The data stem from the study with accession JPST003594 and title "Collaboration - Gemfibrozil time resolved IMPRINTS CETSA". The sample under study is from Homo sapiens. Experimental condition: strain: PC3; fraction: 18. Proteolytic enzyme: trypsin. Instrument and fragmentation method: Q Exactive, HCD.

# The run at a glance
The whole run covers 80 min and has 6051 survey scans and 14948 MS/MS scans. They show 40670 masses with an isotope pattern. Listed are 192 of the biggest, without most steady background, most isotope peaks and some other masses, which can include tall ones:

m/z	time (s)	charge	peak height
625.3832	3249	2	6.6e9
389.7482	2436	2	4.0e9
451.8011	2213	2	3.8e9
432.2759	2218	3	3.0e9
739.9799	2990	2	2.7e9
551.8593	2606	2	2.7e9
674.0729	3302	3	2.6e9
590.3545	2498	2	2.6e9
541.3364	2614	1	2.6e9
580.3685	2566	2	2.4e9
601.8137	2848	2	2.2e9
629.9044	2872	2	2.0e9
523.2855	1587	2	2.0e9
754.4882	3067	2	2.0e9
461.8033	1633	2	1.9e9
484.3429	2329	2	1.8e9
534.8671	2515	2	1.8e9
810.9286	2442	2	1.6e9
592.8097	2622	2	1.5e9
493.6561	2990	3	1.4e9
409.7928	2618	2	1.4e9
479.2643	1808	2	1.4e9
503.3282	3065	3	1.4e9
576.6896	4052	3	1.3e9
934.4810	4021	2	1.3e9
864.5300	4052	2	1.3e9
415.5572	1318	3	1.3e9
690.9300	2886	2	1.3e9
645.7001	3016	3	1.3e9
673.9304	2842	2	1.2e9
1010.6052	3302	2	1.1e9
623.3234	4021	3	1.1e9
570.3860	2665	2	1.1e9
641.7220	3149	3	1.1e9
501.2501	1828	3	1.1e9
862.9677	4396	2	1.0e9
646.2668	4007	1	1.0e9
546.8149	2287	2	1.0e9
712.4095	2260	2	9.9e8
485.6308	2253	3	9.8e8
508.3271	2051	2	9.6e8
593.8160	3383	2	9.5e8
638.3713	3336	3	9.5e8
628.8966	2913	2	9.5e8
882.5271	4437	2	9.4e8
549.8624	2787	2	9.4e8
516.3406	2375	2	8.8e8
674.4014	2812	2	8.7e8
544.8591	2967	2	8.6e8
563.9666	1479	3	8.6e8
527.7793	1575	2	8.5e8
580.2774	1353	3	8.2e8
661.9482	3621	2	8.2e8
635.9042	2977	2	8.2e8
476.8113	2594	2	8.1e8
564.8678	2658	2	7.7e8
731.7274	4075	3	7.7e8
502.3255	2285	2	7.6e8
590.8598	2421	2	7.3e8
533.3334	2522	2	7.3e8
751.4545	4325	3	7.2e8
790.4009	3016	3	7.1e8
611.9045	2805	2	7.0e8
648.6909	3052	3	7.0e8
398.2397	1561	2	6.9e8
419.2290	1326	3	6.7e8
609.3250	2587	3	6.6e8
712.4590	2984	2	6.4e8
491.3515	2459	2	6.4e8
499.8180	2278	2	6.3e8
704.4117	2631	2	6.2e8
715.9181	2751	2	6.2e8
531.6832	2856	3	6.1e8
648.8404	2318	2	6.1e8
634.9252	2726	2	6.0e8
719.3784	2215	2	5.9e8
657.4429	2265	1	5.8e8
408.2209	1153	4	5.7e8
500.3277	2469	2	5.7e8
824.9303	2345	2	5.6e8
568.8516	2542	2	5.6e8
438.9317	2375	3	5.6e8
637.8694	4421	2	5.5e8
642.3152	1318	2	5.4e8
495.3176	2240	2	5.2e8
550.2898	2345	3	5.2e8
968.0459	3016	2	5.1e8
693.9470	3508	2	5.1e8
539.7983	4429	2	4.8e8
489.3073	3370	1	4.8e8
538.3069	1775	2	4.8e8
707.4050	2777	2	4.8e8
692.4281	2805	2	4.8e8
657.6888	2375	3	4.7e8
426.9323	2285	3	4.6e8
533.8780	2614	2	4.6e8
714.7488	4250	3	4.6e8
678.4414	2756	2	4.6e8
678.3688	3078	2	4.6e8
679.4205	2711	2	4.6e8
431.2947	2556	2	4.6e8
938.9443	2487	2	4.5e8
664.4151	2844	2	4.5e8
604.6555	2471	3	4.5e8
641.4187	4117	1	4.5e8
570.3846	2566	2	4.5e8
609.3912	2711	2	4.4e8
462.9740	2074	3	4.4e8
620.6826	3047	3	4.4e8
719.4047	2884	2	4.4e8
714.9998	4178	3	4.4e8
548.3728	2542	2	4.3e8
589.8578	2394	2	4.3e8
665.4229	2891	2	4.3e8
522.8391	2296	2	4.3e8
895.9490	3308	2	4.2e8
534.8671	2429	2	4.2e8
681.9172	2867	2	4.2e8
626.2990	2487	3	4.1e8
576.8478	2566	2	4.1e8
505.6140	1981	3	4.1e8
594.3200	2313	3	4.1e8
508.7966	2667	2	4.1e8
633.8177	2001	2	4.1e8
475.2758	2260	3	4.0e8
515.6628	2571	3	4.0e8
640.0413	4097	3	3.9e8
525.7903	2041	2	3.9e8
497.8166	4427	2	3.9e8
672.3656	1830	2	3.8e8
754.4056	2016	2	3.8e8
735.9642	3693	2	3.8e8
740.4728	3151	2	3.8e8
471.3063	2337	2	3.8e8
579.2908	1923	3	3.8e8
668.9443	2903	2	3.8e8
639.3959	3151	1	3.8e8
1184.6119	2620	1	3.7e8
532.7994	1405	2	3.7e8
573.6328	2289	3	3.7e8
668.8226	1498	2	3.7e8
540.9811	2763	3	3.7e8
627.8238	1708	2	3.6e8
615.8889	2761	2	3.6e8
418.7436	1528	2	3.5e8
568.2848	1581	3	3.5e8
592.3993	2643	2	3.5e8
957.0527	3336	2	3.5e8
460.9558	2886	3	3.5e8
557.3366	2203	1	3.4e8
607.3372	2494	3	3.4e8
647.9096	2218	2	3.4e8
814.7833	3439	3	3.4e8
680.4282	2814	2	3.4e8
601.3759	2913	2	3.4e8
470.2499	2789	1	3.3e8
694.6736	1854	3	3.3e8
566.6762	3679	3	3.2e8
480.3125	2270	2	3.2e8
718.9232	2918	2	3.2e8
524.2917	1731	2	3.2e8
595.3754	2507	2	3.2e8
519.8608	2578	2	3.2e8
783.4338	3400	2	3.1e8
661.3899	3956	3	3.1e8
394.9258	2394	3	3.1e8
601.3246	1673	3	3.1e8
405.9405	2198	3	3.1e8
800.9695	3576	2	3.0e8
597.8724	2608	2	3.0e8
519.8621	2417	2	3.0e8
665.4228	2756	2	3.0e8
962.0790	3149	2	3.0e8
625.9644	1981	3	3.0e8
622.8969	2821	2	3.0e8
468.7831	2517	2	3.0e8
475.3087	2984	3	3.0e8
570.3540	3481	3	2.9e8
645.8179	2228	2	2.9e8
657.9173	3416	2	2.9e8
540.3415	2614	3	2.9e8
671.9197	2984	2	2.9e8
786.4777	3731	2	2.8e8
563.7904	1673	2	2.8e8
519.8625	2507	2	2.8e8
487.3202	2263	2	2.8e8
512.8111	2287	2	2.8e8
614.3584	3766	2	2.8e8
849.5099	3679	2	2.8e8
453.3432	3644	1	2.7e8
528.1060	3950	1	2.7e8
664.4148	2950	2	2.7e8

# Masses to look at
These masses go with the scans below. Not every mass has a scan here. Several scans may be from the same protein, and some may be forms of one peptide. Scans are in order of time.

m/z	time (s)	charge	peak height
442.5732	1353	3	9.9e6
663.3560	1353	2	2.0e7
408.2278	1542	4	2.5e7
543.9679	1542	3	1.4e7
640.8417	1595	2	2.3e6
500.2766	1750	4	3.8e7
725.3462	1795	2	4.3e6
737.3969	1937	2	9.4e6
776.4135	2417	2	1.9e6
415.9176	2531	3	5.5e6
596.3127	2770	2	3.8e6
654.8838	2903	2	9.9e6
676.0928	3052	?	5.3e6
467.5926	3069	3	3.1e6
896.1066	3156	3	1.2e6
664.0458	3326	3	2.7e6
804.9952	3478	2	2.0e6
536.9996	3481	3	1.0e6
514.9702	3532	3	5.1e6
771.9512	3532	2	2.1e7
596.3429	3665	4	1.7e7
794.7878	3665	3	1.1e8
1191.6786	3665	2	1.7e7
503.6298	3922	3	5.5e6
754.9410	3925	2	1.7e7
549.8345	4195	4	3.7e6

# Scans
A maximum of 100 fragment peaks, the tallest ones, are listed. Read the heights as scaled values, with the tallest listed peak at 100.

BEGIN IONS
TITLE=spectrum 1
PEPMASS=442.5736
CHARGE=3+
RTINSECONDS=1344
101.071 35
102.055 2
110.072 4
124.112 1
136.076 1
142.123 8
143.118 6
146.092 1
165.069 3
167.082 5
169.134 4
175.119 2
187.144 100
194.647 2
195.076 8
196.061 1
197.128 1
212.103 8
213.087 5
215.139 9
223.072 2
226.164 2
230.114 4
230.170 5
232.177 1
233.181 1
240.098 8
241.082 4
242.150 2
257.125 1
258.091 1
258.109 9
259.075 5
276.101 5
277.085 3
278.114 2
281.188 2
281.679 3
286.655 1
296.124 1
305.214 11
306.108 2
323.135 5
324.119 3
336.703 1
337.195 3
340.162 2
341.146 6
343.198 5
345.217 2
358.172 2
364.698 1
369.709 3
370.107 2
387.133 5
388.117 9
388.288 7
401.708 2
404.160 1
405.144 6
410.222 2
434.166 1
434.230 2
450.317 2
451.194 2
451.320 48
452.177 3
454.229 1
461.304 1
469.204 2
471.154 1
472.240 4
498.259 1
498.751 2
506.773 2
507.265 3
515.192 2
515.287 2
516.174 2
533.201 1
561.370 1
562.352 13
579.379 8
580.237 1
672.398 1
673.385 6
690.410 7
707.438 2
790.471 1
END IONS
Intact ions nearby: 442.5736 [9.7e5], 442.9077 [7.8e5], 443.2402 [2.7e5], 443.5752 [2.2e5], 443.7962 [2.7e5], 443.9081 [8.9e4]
Best hit: TIQEM(+15.99)QQK(+304.21)
Assignment confidence: very strong, 99%
Protein: Alpha-actinin-4 (ACTN4, O43707)
Marked peaks: 101.071 [Q immonium] | 102.055 [E immonium] | 187.144 [a2] | 197.128 [b2-H2O] | 215.139 [b2] | 226.164 [y1 2+] | 230.114 [int(QE-CO)] | 240.098 [int(QE-H2O)] | 242.150 [int(IQ)] | 257.125 [int(QQ)] | 258.109 [int(QE)] | 259.075 [int(EM(+15.99)-H2O)] | 276.101 [int(M(+15.99)Q)] | 277.085 [int(EM(+15.99))] | 281.679 [y2-NH3 2+] | 305.214 [whole tag] | 343.198 [b3] | 387.133 [int(QEM(+15.99)-H2O)] | 404.160 [int(M(+15.99)QQ)] | 405.144 [int(QEM(+15.99))] | 451.320 [y1] | 454.229 [b4-H2O] | 472.240 [b4] | 533.201 [int(QEM(+15.99)Q)] | 561.370 [y2-H2O] | 562.352 [y2-NH3] | 579.379 [y2] | 690.410 [y3-NH3] | 707.438 [y3] | 790.471 [y4-CH4SO]

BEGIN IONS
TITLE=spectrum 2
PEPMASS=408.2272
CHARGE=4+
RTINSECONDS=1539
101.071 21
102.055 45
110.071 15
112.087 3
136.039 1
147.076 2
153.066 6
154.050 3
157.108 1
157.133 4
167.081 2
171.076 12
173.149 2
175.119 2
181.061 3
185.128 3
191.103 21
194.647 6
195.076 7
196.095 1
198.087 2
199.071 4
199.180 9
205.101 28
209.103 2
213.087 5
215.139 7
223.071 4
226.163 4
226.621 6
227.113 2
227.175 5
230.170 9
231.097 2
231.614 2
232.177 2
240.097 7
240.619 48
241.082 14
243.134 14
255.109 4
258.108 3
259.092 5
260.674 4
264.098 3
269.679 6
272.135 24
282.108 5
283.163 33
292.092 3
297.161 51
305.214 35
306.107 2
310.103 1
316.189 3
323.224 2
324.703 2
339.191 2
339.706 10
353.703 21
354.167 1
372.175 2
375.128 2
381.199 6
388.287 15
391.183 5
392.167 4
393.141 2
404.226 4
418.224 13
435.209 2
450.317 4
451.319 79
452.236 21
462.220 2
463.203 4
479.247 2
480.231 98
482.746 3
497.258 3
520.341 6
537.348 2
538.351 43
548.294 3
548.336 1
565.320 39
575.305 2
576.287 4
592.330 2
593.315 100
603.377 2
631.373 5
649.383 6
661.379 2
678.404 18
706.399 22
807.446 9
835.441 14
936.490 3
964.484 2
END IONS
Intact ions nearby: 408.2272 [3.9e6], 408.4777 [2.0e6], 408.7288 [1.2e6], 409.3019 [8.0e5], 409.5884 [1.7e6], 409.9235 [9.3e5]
Best hit: RDHALLEEQSK(+304.21)
Assignment confidence: very strong, 99%
Protein: Alpha-actinin-4 (ACTN4, O43707)
Marked peaks: 101.071 [Q immonium] | 102.055 [E immonium] | 110.071 [H immonium] | 112.087 [R-NH3 immonium] | 157.133 [int(AL-CO)] | 185.128 [int(AL)] | 196.095 [b3-H2O 2+] | 199.180 [int(LL-CO)] | 205.101 [b3 2+] | 209.103 [int(HA)] | 215.139 [int(LE-CO)] | 226.163 [y1 2+] | 227.175 [int(LL)] | 231.097 [int(EE-CO)] | 231.614 [b4-H2O 2+] | 240.097 [int(EQ-H2O)] | 240.619 [b4 2+] | 241.082 [int(EE-H2O)] | 243.134 [int(LE)] | 255.109 [b2-NH3] | 258.108 [int(EQ)] | 259.092 [int(EE)] | 260.674 [y2-H2O 2+] | 269.679 [y2 2+] | 272.135 [b2] | 297.161 [b5 2+] | 305.214 [whole tag] | 324.703 [y3-H2O 2+] | 353.703 [b6 2+] | 354.167 [int(LEE-H2O)] | 372.175 [int(LEE)] | 381.199 [a3] | 391.183 [b3-H2O] | 392.167 [b3-NH3] | 418.224 [b7 2+] | 451.319 [y1] | 452.236 [a4] | 462.220 [b4-H2O] | 463.203 [b4-NH3] | 480.231 [b4] | 482.746 [b8 2+] | 520.341 [y2-H2O] | 538.351 [y2] | 565.320 [a5] | 575.305 [b5-H2O] | 576.287 [b5-NH3] | 593.315 [b5] | 649.383 [y3-NH3] | 678.404 [a6] | 706.399 [b6] | 807.446 [a7] | 835.441 [b7] | 936.490 [a8] | 964.484 [b8]

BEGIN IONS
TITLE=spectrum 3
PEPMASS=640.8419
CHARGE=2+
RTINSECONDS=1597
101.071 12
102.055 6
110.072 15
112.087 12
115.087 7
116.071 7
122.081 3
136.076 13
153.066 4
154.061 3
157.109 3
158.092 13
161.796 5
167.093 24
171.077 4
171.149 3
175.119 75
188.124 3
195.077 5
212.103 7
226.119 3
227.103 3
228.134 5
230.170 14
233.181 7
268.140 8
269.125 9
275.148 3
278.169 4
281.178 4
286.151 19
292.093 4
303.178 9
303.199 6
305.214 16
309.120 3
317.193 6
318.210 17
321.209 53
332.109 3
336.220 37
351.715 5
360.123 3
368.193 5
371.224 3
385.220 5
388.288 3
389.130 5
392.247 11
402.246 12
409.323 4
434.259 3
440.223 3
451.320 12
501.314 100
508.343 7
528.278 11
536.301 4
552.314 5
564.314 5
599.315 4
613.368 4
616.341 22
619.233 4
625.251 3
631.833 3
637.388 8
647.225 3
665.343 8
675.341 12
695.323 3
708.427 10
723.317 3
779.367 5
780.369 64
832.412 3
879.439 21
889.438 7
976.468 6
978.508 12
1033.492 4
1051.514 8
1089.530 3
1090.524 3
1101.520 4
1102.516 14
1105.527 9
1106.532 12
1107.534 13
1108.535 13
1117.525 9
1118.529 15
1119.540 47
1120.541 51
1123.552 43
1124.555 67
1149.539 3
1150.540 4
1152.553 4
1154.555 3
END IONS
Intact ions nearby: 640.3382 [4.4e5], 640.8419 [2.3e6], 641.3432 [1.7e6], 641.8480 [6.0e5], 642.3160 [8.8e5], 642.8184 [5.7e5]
Best hit: (+304.21)-SGSEDVVQR
Assignment confidence: very strong, 99%
Protein: Maestro heat-like repeat-containing protein family member 1 (MROH1, Q8NDA8)
Marked peaks: 101.071 [Q immonium] | 102.055 [E immonium] | 112.087 [R-NH3 immonium] | 157.109 [y1-H2O] | 158.092 [y1-NH3] | 175.119 [y1] | 286.151 [y2-NH3] | 303.178 [y2] | 305.214 [whole tag] | 332.109 [int(SED)] | 385.220 [y3-NH3] | 389.130 [int(GSED)] | 392.247 [b1] | 402.246 [y3] | 501.314 [y4] | 536.301 [b3] | 599.315 [y5-NH3] | 616.341 [y5] | 631.833 [parent-H2O 2+] | 665.343 [b4] | 780.369 [b5] | 832.412 [y7] | 879.439 [b6] | 889.438 [y8] | 978.508 [b7] | 1089.530 [b8-NH3] | 1090.524 [b8-NH3 M+1]

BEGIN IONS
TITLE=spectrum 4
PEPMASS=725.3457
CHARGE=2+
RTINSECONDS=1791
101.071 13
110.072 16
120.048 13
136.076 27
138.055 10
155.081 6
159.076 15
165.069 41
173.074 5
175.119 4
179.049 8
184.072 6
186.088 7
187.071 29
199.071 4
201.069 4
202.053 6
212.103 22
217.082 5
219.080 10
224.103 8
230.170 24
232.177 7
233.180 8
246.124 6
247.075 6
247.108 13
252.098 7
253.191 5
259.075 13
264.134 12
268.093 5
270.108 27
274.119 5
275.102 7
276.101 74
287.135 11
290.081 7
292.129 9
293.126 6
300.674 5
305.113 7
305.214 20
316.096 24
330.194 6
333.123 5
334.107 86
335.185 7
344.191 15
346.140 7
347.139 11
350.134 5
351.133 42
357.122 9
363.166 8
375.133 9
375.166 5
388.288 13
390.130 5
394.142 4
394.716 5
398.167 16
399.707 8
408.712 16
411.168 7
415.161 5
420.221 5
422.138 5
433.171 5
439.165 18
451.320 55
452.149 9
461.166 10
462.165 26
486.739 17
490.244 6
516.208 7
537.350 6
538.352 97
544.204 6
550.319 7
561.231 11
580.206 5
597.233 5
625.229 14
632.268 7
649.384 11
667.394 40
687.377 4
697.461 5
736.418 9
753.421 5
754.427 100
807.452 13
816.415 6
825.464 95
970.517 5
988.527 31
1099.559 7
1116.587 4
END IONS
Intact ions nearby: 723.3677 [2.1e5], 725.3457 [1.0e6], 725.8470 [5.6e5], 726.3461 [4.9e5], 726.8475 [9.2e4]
Best hit: no confident match

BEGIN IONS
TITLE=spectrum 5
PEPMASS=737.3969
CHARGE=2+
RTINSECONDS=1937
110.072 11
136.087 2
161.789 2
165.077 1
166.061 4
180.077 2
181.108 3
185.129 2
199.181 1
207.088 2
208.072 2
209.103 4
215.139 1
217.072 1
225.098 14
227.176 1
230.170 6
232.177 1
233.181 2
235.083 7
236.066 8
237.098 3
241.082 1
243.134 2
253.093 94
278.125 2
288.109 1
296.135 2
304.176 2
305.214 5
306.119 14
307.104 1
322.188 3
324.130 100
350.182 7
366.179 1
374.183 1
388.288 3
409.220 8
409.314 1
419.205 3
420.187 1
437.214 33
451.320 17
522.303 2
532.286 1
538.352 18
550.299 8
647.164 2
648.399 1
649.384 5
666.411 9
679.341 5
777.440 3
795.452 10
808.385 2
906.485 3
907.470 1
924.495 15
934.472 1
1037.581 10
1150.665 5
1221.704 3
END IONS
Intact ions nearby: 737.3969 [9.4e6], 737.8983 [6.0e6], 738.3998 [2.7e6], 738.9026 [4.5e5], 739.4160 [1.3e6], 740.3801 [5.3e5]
Against scan 2, this peptide measures about 156.10 Da lighter. Shared peaks include scan 2's y1 and y2. Shifted by that mass: that scan's b4 to 324.130 (b3 here), b5 to 437.214 (b4 here), b6 to 550.299 (b5 here), b7 to 679.341 (b6 here), b8 to 808.385 (b7 here).
Best hit: DHALLEEQSK(+304.21)
Assignment confidence: very strong, 99%
Protein: Alpha-actinin-4 (ACTN4, O43707)
Marked peaks: 110.072 [H immonium] | 181.108 [int(HA-CO)] | 185.129 [int(AL)] | 199.181 [int(LL-CO)] | 209.103 [int(HA)] | 215.139 [int(LE-CO)] | 225.098 [a2] | 227.176 [int(LL)] | 235.083 [b2-H2O] | 243.134 [int(LE)] | 253.093 [b2] | 296.135 [a3] | 305.214 [whole tag] | 306.119 [b3-H2O] | 322.188 [int(HAL)] | 324.130 [b3] | 409.220 [a4] | 419.205 [b4-H2O] | 437.214 [b4] | 451.320 [y1] | 522.303 [a5] | 532.286 [b5-H2O] | 538.352 [y2] | 550.299 [b5] | 648.399 [y3-H2O] | 649.384 [y3-NH3] | 666.411 [y3] | 679.341 [b6] | 777.440 [y4-H2O] | 795.452 [y4] | 808.385 [b7] | 906.485 [y5-H2O] | 907.470 [y5-NH3] | 924.495 [y5] | 1037.581 [y6] | 1150.665 [y7] | 1221.704 [y8]

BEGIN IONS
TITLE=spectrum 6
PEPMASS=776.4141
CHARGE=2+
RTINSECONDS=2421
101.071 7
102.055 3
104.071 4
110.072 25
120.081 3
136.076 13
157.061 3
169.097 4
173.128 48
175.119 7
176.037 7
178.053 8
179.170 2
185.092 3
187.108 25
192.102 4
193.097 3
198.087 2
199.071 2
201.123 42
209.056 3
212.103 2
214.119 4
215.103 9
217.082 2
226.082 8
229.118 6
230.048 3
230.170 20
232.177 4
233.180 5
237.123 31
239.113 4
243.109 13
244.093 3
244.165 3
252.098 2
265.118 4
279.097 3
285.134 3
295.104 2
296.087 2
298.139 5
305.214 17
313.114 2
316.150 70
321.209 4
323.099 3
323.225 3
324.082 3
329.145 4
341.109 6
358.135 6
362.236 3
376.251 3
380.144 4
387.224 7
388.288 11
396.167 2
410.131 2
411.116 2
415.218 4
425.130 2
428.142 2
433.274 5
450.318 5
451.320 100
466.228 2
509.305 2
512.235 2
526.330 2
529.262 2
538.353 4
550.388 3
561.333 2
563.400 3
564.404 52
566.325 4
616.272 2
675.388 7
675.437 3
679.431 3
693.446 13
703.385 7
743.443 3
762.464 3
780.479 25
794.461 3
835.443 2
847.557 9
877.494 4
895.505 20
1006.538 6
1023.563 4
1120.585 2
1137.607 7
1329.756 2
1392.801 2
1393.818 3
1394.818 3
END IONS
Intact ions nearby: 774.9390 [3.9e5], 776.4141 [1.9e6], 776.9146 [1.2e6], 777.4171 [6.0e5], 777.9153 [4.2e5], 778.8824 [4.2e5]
Best hit: SLDVNQDSELK(+304.21)
Assignment confidence: very strong, 99%
Protein: Protein S100-A13 (S100A13, Q99584)
Marked peaks: 101.071 [Q immonium] | 102.055 [E immonium] | 173.128 [a2] | 187.108 [int(DV-CO)] | 199.071 [int(SE-H2O)] | 201.123 [b2] | 214.119 [int(VN)] | 215.103 [int(DV)] | 217.082 [int(SE)] | 229.118 [int(LD)] | 243.109 [int(NQ)] | 244.093 [int(QD)] | 298.139 [b3-H2O] | 305.214 [whole tag] | 316.150 [b3] | 329.145 [int(DVN)] | 358.135 [int(NQD)] | 387.224 [a4] | 415.218 [b4] | 451.320 [y1] | 512.235 [b5-NH3] | 529.262 [b5] | 564.404 [y2] | 675.437 [y3-H2O] | 693.446 [y3] | 762.464 [y4-H2O] | 780.479 [y4] | 877.494 [y5-H2O] | 895.505 [y5] | 1006.538 [y6-NH3] | 1023.563 [y6] | 1120.585 [y7-NH3] | 1137.607 [y7]

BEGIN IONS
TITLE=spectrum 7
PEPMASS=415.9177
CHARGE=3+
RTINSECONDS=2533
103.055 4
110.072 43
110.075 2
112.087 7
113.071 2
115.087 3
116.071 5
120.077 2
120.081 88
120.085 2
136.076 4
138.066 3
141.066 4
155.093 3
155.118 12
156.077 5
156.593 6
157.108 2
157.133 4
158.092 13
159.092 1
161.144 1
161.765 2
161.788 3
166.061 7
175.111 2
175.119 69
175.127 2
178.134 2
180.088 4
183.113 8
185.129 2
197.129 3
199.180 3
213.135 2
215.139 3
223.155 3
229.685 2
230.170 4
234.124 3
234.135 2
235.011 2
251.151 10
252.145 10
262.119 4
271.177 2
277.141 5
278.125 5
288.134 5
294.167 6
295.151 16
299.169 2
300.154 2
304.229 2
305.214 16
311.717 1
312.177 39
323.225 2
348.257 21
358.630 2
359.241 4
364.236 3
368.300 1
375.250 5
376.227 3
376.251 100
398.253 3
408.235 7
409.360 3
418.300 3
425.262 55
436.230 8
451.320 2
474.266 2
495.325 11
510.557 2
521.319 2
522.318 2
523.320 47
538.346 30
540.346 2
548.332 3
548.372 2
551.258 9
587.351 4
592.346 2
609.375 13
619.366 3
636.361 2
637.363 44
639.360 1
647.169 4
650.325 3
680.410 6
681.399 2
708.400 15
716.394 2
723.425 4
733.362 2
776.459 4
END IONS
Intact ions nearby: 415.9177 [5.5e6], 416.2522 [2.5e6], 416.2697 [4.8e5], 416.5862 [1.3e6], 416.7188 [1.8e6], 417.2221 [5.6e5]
Best hit: (+304.21)-AFNALIHR
Assignment confidence: very strong, 99%
Protein: Alpha-actinin-4 (ACTN4, O43707) (or a close relative)
Marked peaks: 110.072 [H immonium] | 112.087 [R-NH3 immonium] | 120.081 [F immonium] | 156.593 [y2 2+] | 157.108 [y1-H2O] | 157.133 [int(AL-CO)] | 158.092 [y1-NH3] | 175.119 [y1] | 185.129 [int(AL)] | 213.135 [y3 2+] | 223.155 [int(IH-CO)] | 234.124 [int(FN-CO)] | 251.151 [int(IH)] | 262.119 [int(FN)] | 294.167 [y2-H2O] | 295.151 [y2-NH3] | 299.169 [int(NAL)] | 305.214 [whole tag] | 312.177 [y2] | 348.257 [a1] | 364.236 [int(LIH)] | 376.251 [b1] | 408.235 [y3-NH3] | 425.262 [y3] | 495.325 [a2] | 521.319 [y4-NH3] | 523.320 [b2] | 538.346 [y4] | 637.363 [b3] | 680.410 [a4] | 708.400 [b4] | 723.425 [y6]

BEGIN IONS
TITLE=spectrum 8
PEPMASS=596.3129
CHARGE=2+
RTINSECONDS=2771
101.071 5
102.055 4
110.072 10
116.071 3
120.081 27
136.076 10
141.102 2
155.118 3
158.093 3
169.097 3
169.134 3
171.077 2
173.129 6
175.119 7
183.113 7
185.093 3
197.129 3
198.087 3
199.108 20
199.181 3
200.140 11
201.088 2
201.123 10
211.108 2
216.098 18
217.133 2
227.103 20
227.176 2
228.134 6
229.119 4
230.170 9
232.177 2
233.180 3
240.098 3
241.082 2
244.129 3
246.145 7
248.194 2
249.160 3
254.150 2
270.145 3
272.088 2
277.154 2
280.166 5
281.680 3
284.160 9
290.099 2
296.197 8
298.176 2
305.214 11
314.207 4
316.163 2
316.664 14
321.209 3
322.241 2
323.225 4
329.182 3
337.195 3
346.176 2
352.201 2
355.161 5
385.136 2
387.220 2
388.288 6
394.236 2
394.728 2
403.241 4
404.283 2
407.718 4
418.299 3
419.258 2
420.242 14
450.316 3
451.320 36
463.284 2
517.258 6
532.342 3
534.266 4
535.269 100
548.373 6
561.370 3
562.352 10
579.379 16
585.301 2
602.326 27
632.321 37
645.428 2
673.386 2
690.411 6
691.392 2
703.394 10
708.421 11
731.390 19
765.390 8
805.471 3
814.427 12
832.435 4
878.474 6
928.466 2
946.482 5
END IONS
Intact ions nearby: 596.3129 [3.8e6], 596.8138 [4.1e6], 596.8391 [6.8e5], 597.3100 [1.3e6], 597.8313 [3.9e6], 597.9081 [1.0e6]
Best hit: (+304.21)-DDPVTNLN
Assignment confidence: very strong, 98%
Protein: Alpha-actinin-4 (ACTN4, O43707)
Marked peaks: 228.134 [y2-H2O] | 229.119 [y2-NH3] | 246.145 [y2] | 280.166 [int(PVT-H2O)] | 298.176 [int(PVT)] | 305.214 [whole tag] | 329.182 [int(TNL)] | 420.242 [b1] | 517.258 [b2-H2O] | 535.269 [b2] | 632.321 [b3] | 703.394 [a4] | 731.390 [b4] | 814.427 [b5-H2O] | 832.435 [b5] | 928.466 [b6-H2O] | 946.482 [b6]

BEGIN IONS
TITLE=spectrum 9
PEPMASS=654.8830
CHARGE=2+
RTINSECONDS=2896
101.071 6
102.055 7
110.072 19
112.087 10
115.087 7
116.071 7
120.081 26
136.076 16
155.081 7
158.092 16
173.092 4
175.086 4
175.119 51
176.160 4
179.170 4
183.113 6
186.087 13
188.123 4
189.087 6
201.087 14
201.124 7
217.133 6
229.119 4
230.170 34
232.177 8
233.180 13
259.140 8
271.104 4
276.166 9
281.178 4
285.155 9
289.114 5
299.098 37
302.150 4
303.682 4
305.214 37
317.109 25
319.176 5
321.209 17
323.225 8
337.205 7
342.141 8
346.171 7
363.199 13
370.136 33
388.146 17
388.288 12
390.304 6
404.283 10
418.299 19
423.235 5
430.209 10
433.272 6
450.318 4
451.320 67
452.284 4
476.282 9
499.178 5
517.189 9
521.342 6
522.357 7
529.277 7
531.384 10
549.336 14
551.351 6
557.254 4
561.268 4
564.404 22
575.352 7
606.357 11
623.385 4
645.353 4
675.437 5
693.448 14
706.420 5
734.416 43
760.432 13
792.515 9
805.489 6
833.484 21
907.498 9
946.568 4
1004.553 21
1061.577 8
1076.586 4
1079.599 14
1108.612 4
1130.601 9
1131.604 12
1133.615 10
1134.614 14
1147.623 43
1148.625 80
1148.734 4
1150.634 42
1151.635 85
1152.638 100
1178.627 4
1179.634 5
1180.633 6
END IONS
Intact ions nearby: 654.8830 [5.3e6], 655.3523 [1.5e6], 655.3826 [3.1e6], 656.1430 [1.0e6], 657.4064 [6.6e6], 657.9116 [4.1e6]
Best hit: (+304.21)-PFGQVISTR
Assignment confidence: very strong, 99%
Protein: RNA-binding motif, single-stranded-interacting protein 1 (RBMS1, P29558) (or a close relative)
Marked peaks: 101.071 [Q immonium] | 112.087 [R-NH3 immonium] | 120.081 [F immonium] | 158.092 [y1-NH3] | 175.119 [y1] | 259.140 [y2-NH3] | 276.166 [y2] | 305.214 [whole tag] | 346.171 [y3-NH3] | 363.199 [y3] | 476.282 [y4] | 521.342 [a2] | 549.336 [b2] | 575.352 [y5] | 606.357 [b3] | 706.420 [a4] | 734.416 [b4] | 760.432 [y7] | 805.489 [a5] | 833.484 [b5] | 907.498 [y8] | 946.568 [b6]

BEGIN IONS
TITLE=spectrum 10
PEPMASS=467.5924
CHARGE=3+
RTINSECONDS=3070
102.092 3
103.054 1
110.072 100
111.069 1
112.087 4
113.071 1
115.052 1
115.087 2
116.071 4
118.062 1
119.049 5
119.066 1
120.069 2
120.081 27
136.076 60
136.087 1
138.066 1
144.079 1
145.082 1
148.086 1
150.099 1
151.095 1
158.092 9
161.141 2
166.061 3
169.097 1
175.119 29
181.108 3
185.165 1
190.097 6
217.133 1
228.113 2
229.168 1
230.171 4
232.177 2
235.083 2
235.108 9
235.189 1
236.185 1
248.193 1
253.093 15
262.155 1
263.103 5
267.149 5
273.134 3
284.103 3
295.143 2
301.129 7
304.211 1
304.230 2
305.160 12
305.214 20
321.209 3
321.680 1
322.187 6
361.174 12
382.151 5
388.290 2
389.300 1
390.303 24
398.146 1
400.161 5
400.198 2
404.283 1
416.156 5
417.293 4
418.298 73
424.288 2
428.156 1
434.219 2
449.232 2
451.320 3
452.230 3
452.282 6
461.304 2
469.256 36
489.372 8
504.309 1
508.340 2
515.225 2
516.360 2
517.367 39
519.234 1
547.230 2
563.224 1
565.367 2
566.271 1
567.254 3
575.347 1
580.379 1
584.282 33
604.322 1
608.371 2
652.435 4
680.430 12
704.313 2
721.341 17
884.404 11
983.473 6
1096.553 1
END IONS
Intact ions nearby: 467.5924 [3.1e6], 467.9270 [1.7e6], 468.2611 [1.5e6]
Best hit: (+304.21)-LVYHDFFR
Assignment confidence: very strong, 99%
Protein: Elongator complex protein 5 (ELP5, Q8TE02)
Marked peaks: 110.072 [H immonium] | 112.087 [R-NH3 immonium] | 120.081 [F immonium] | 136.076 [Y immonium] | 158.092 [y1-NH3] | 175.119 [y1] | 235.108 [int(DF-CO)] | 253.093 [int(HD)] | 263.103 [int(DF)] | 267.149 [int(FF-CO)] | 273.134 [int(YH-CO)] | 295.143 [int(FF)] | 301.129 [int(YH)] | 305.160 [y2-NH3] | 305.214 [whole tag] | 322.187 [y2] | 361.174 [y5 2+] | 390.303 [a1] | 400.161 [int(HDF)] | 400.198 [int(VYH)] | 416.156 [int(YHD)] | 418.298 [b1] | 452.230 [y3-NH3] | 469.256 [y3] | 489.372 [a2] | 515.225 [int(VYHD)] | 517.367 [b2] | 547.230 [int(HDFF)] | 563.224 [int(YHDF)] | 566.271 [y4-H2O] | 567.254 [y4-NH3] | 584.282 [y4] | 652.435 [a3] | 680.430 [b3] | 704.313 [y5-NH3] | 721.341 [y5] | 884.404 [y6] | 983.473 [y7]

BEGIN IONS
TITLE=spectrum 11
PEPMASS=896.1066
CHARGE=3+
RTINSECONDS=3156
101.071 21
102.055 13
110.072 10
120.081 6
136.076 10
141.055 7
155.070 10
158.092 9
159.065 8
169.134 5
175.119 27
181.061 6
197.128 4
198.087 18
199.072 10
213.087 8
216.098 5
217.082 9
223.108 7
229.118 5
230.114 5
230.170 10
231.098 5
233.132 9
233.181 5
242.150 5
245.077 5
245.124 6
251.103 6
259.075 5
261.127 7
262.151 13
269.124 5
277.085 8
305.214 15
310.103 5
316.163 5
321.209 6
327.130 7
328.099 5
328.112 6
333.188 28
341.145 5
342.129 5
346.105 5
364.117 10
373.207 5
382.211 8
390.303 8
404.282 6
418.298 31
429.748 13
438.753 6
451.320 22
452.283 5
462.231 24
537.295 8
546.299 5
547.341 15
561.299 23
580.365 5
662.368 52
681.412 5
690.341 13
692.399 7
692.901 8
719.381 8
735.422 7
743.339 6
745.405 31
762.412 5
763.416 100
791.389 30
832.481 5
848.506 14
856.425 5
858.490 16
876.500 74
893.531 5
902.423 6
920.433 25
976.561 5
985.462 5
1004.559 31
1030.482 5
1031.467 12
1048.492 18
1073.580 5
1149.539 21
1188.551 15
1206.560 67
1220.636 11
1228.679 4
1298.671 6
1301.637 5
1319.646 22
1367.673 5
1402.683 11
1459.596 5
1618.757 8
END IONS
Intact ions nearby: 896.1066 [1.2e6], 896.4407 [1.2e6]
Best hit: (+304.21)-IEDTIQSEM(+15.99)LGTQETEVEASR
Assignment confidence: very strong, 99%
Protein: EH domain-binding protein 1-like protein 1 (EHBP1L1, Q8N3D4)
Marked peaks: 101.071 [Q immonium] | 102.055 [E immonium] | 158.092 [y1-NH3] | 175.119 [y1] | 198.087 [int(QS-H2O)] | 199.072 [int(DT-H2O)] | 213.087 [int(ET-H2O)] | 216.098 [int(QS)] | 217.082 [int(DT)] | 223.108 [y4-NH3 2+] | 229.118 [int(EV)] | 230.114 [int(TQ)] | 231.098 [int(ET)] | 233.132 [int(M(+15.99)L-CO)] | 242.150 [int(IQ)] | 245.077 [int(ED)] | 245.124 [y2-NH3] | 259.075 [int(EM(+15.99)-H2O)] | 261.127 [int(M(+15.99)L)] | 262.151 [y2] | 277.085 [int(EM(+15.99))] | 305.214 [whole tag] | 316.163 [y3-NH3] | 333.188 [y3] | 346.105 [int(SEM(+15.99)-H2O)] | 364.117 [int(SEM(+15.99))] | 390.303 [a1] | 418.298 [b1] | 462.231 [y4] | 547.341 [b2] | 561.299 [y5] | 662.368 [b3] | 690.341 [y6] | 735.422 [a4] | 745.405 [b4-H2O] | 763.416 [b4] | 791.389 [y7] | 848.506 [a5] | 858.490 [b5-H2O] | 876.500 [b5] | 902.423 [y8-H2O] | 920.433 [y8] | 976.561 [a6] | 1004.559 [b6] | 1030.482 [y9-H2O] | 1031.467 [y9-NH3] | 1048.492 [y9] | 1073.580 [b7-H2O] | 1149.539 [y10] | 1188.551 [y11-H2O] | 1206.560 [y11] | 1220.636 [b8] | 1301.637 [y12-H2O] | 1319.646 [y12] | 1367.673 [b9] | 1402.683 [y13-CH4SO] | 1618.757 [y15-CH4SO]

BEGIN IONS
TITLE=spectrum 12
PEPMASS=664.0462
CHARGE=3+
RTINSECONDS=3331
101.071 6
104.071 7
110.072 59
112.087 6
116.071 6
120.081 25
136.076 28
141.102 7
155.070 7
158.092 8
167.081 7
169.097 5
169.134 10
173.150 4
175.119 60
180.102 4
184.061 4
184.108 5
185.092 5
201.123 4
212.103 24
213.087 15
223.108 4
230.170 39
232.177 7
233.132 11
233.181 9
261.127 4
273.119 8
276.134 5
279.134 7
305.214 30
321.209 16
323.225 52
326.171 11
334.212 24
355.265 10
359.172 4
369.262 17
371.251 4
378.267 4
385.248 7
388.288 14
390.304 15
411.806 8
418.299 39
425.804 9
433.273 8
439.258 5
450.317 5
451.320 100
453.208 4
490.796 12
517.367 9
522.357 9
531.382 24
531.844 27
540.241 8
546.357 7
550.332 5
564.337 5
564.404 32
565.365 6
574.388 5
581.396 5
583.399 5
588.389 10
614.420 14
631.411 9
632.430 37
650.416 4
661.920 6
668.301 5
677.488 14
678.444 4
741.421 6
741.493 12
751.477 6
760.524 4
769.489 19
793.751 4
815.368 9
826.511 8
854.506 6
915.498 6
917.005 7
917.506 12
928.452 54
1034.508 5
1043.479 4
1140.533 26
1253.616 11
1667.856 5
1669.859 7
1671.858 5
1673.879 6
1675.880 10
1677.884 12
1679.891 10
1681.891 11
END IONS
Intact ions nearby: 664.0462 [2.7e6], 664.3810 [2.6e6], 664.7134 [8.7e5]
Best hit: (+304.21)-K(+304.21)LPDIFQSYDR
Assignment confidence: very strong, 99%
Protein: Protein FAM91A1 (FAM91A1, Q658Y4) (or a close relative)
Marked peaks: 101.071 [Q immonium] | 112.087 [R-NH3 immonium] | 120.081 [F immonium] | 136.076 [Y immonium] | 158.092 [y1-NH3] | 175.119 [y1] | 273.119 [y2-NH3] | 305.214 [whole tag] | 326.171 [int(LPD)] | 369.262 [b1 2+] | 425.804 [b2 2+] | 439.258 [int(LPDI)] | 453.208 [y3] | 531.844 [b4 2+] | 540.241 [y4] | 588.389 [b5 2+] | 661.920 [b6 2+] | 668.301 [y5] | 815.368 [y6] | 928.452 [y7] | 1043.479 [y8] | 1140.533 [y9] | 1253.616 [y10]

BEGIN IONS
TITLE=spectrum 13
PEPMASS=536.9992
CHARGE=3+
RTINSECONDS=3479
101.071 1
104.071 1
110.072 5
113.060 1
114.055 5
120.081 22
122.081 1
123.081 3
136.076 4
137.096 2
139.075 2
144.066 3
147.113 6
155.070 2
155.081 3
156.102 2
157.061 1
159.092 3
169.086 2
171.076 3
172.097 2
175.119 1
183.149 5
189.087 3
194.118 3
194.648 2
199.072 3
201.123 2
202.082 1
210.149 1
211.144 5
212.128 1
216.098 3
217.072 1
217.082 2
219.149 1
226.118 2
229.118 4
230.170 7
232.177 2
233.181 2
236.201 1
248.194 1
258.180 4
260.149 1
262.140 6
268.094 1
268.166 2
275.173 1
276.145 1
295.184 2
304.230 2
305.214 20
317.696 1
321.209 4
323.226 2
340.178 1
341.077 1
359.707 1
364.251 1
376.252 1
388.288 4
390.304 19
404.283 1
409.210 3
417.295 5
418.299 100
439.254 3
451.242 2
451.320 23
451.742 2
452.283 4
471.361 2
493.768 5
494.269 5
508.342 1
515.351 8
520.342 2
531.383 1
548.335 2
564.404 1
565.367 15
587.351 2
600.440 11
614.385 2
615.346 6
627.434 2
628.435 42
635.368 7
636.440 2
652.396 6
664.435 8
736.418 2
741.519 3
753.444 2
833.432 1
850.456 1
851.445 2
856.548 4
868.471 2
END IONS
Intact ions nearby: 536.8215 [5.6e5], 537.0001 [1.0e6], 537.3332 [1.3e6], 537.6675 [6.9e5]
Best hit: (+304.21)-LPLLDTNSK(+304.21)
Assignment confidence: very strong, 98%
Protein: Maestro heat-like repeat-containing protein family member 1 (MROH1, Q8NDA8)
Marked peaks: 183.149 [int(PL-CO)] | 189.087 [int(DT-CO)] | 199.072 [int(DT-H2O)] | 201.123 [int(LD-CO)] | 202.082 [int(NS)] | 211.144 [int(PL)] | 216.098 [int(TN)] | 217.082 [int(DT)] | 229.118 [int(LD)] | 305.214 [whole tag] | 317.696 [y3-H2O 2+] | 390.304 [a1] | 418.299 [b1] | 439.254 [int(PLLD)] | 451.320 [y1] | 515.351 [b2] | 520.342 [y2-H2O] | 600.440 [a3] | 628.435 [b3] | 635.368 [y3-NH3] | 652.396 [y3] | 736.418 [y4-NH3] | 741.519 [b4] | 753.444 [y4] | 850.456 [y5-H2O] | 851.445 [y5-NH3] | 856.548 [b5] | 868.471 [y5]

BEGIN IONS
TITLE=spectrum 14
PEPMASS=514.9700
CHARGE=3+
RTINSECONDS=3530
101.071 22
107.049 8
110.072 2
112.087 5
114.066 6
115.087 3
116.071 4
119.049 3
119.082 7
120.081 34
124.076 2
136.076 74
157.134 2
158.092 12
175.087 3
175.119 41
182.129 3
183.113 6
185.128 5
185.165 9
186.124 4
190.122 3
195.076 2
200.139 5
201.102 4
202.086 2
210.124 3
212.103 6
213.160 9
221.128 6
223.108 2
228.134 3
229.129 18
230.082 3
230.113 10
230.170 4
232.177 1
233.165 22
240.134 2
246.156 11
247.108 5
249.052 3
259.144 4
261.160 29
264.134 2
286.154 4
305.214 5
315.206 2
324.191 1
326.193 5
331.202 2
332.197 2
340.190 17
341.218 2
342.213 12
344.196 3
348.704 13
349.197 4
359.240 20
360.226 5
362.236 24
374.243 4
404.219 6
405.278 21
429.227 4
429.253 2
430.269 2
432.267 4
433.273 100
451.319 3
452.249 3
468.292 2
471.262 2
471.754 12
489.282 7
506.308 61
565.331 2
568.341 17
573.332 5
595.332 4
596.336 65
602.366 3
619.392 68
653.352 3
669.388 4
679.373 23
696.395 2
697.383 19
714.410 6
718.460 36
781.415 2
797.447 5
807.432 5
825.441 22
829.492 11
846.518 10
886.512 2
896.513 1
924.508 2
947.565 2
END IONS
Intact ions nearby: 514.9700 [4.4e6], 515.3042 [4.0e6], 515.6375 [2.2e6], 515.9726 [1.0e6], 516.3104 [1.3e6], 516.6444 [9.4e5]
Best hit: (+304.21)-GAYTQVIFLAR
Assignment confidence: very strong, 99%
Protein: Lysosomal alpha-glucosidase (GAA, P10253)
Marked peaks: 101.071 [Q immonium] | 112.087 [R-NH3 immonium] | 120.081 [F immonium] | 136.076 [Y immonium] | 157.134 [int(LA-CO)] | 158.092 [y1-NH3] | 175.119 [y1] | 185.128 [int(LA)] | 185.165 [int(VI-CO)] | 200.139 [int(QV-CO)] | 212.103 [int(TQ-H2O)] | 213.160 [int(VI)] | 228.134 [int(QV)] | 229.129 [y2-NH3] | 230.113 [int(TQ)] | 233.165 [int(IF-CO)] | 246.156 [y2] | 261.160 [int(IF)] | 305.214 [whole tag] | 332.197 [int(FLA)] | 341.218 [int(QVI)] | 342.213 [y3-NH3] | 359.240 [y3] | 360.226 [int(VIF)] | 362.236 [b1] | 374.243 [int(IFL)] | 405.278 [a2] | 433.273 [b2] | 489.282 [y4-NH3] | 506.308 [y4] | 568.341 [a3] | 596.336 [b3] | 602.366 [y5-NH3] | 619.392 [y5] | 669.388 [a4] | 679.373 [b4-H2O] | 697.383 [b4] | 718.460 [y6] | 797.447 [a5] | 807.432 [b5-H2O] | 825.441 [b5] | 829.492 [y7-NH3] | 846.518 [y7] | 896.513 [a6] | 924.508 [b6] | 947.565 [y8]

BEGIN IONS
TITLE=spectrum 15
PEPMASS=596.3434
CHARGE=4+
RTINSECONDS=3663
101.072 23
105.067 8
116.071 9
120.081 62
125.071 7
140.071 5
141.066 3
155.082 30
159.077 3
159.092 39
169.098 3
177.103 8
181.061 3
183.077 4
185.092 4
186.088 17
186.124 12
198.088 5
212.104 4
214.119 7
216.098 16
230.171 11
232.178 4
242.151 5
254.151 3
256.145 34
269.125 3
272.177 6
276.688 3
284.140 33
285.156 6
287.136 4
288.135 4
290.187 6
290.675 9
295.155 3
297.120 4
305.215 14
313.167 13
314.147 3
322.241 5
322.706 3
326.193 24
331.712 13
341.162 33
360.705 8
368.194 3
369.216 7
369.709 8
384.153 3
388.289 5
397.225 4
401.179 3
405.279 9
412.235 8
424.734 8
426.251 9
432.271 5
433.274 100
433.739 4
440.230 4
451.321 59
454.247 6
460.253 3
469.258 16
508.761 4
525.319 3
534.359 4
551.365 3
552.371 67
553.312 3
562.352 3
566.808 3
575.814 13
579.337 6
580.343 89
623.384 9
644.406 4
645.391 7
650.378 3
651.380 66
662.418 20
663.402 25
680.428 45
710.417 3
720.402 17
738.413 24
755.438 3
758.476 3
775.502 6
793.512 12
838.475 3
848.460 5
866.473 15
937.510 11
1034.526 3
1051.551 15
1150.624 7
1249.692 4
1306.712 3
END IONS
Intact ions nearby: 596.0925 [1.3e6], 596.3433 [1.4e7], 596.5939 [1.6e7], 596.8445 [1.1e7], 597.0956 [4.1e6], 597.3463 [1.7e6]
Best hit: (+304.21)-QFASQANVVGPWIQTK(+304.21)
Assignment confidence: very strong, 99%
Protein: Alpha-actinin-4 (ACTN4, O43707)
Marked peaks: 101.072 [Q immonium] | 120.081 [F immonium] | 141.066 [int(AS-H2O)] | 155.082 [int(GP)] | 159.077 [int(AS)] | 159.092 [W immonium] | 186.088 [int(AN)] | 186.124 [int(NV-CO)] | 198.088 [int(SQ-H2O)] | 214.119 [int(NV)] | 216.098 [int(SQ)] | 242.151 [int(IQ)] | 254.151 [int(VGP)] | 256.145 [int(PW-CO)] | 269.125 [int(ASQ-H2O)] | 276.688 [y2 2+] | 284.140 [int(PW)] | 285.156 [int(ANV)] | 287.136 [int(ASQ)] | 305.215 [whole tag] | 314.147 [int(QAN)] | 331.712 [y3-H2O 2+] | 341.162 [int(GPW)] | 397.225 [int(PWI)] | 401.179 [int(SQAN)] | 405.279 [a1] | 433.274 [b1] | 440.230 [int(VGPW)] | 451.321 [y1] | 454.247 [int(GPWI)] | 534.359 [y2-H2O] | 552.371 [y2] | 580.343 [b2] | 623.384 [a3] | 651.380 [b3] | 662.418 [y3-H2O] | 663.402 [y3-NH3] | 680.428 [y3] | 710.417 [a4] | 720.402 [b4-H2O] | 738.413 [b4] | 775.502 [y4-H2O] | 793.512 [y4] | 838.475 [a5] | 848.460 [b5-H2O] | 866.473 [b5] | 937.510 [b6] | 1034.526 [b7-NH3] | 1051.551 [b7] | 1150.624 [b8] | 1249.692 [b9] | 1306.712 [b10]

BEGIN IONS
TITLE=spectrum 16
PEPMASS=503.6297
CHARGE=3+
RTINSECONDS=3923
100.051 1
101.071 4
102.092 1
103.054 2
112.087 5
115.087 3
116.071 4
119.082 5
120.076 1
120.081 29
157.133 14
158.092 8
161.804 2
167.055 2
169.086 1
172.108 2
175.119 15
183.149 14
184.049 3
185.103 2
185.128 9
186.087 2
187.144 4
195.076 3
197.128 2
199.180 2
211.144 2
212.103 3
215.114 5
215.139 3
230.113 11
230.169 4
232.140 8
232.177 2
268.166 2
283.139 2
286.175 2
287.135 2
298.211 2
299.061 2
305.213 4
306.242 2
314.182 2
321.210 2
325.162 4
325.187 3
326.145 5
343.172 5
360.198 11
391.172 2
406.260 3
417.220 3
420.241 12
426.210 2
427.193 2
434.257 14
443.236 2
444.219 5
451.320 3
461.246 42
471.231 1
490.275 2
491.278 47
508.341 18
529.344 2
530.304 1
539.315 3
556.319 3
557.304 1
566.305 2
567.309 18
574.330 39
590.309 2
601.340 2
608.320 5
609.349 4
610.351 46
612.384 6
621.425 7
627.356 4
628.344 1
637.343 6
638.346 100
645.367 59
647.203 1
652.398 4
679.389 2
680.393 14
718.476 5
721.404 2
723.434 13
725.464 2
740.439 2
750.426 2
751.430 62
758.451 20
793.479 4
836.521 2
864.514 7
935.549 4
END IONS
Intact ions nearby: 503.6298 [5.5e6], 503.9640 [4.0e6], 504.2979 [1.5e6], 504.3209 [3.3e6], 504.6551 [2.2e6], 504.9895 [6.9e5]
Best hit: (+304.21)-EGFLLALTQGR
Assignment confidence: very strong, 99%
Protein: N-acetyl-D-glucosamine kinase (NAGK, Q9UJ70)
Marked peaks: 101.071 [Q immonium] | 112.087 [R-NH3 immonium] | 120.081 [F immonium] | 157.133 [int(LA-CO)] | 158.092 [y1-NH3] | 175.119 [y1] | 185.128 [int(LA)] | 186.087 [int(QG)] | 187.144 [int(LT-CO)] | 197.128 [int(LT-H2O)] | 212.103 [int(TQ-H2O)] | 215.114 [y2-NH3] | 215.139 [int(LT)] | 230.113 [int(TQ)] | 232.140 [y2] | 268.166 [int(ALT-H2O)] | 286.175 [int(ALT)] | 287.135 [int(TQG)] | 298.211 [int(LLA)] | 305.213 [whole tag] | 314.182 [y6-H2O 2+] | 343.172 [y3-NH3] | 360.198 [y3] | 406.260 [a1] | 434.257 [b1] | 443.236 [y4-H2O] | 444.219 [y4-NH3] | 461.246 [y4] | 491.278 [b2] | 556.319 [y5-H2O] | 557.304 [y5-NH3] | 574.330 [y5] | 610.351 [a3] | 627.356 [y6-H2O] | 628.344 [y6-NH3] | 638.346 [b3] | 645.367 [y6] | 723.434 [a4] | 740.439 [y7-H2O] | 751.430 [b4] | 758.451 [y7] | 836.521 [a5] | 864.514 [b5] | 935.549 [b6]
Probable co-eluting peptide: (+304.21)-DFLIPIGK(+304.21), charge 3, m/z 504.32; its peaks: 451.320 [y1] | 508.341 [y2] | 567.309 [b2] | 621.425 [y3] | 680.393 [b3] | 718.476 [y4] | 793.479 [b4]

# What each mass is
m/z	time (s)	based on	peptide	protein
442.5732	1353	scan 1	TIQEM(+15.99)QQK(+304.21)	ACTN4
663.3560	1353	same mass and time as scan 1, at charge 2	TIQEM(+15.99)QQK(+304.21)	ACTN4
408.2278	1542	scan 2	RDHALLEEQSK(+304.21)	ACTN4
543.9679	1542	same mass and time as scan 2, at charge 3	RDHALLEEQSK(+304.21)	ACTN4
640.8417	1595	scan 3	(+304.21)-SGSEDVVQR	MROH1
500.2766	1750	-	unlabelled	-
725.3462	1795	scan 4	unlabelled	-
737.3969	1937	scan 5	DHALLEEQSK(+304.21)	ACTN4
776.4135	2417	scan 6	SLDVNQDSELK(+304.21)	S100A13
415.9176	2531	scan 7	(+304.21)-AFNALIHR	ACTN4 (or a close relative)
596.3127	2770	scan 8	(+304.21)-DDPVTNLN	ACTN4
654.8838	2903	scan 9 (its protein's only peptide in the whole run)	(+304.21)-PFGQVISTR	RBMS1 (or a close relative) (rests on one peptide)
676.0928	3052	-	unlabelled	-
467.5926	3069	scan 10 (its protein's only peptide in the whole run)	(+304.21)-LVYHDFFR	ELP5 (rests on one peptide)
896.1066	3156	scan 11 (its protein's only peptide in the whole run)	(+304.21)-IEDTIQSEM(+15.99)LGTQETEVEASR	EHBP1L1 (rests on one peptide)
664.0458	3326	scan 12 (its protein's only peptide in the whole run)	(+304.21)-K(+304.21)LPDIFQSYDR	FAM91A1 (or a close relative) (rests on one peptide)
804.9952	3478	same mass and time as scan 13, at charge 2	(+304.21)-LPLLDTNSK(+304.21)	MROH1
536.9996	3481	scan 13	(+304.21)-LPLLDTNSK(+304.21)	MROH1
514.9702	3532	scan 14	(+304.21)-GAYTQVIFLAR	GAA
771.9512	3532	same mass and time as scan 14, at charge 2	(+304.21)-GAYTQVIFLAR	GAA
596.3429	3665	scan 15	(+304.21)-QFASQANVVGPWIQTK(+304.21)	ACTN4
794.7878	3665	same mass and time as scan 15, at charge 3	(+304.21)-QFASQANVVGPWIQTK(+304.21)	ACTN4
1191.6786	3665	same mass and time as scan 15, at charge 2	(+304.21)-QFASQANVVGPWIQTK(+304.21)	ACTN4
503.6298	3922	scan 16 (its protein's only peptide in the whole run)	(+304.21)-EGFLLALTQGR	NAGK (rests on one peptide)
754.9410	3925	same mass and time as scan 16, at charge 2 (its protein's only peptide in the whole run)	(+304.21)-EGFLLALTQGR	NAGK (rests on one peptide)
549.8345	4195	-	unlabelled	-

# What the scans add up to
- Scans 1, 2, 5, 7, 8 and 15: 6 peptides of Alpha-actinin-4 (ACTN4, O43707). These scans cover residues 197-204, 218-225, 324-331, 633-643 and 653-668 of its 911 residues. 1 of the peptides could also come from a close relative.
- Scans 3 and 13: 2 peptides of Maestro heat-like repeat-containing protein family member 1 (MROH1, Q8NDA8). These scans cover residues 397-405 and 1277-1285 of its 1641 residues.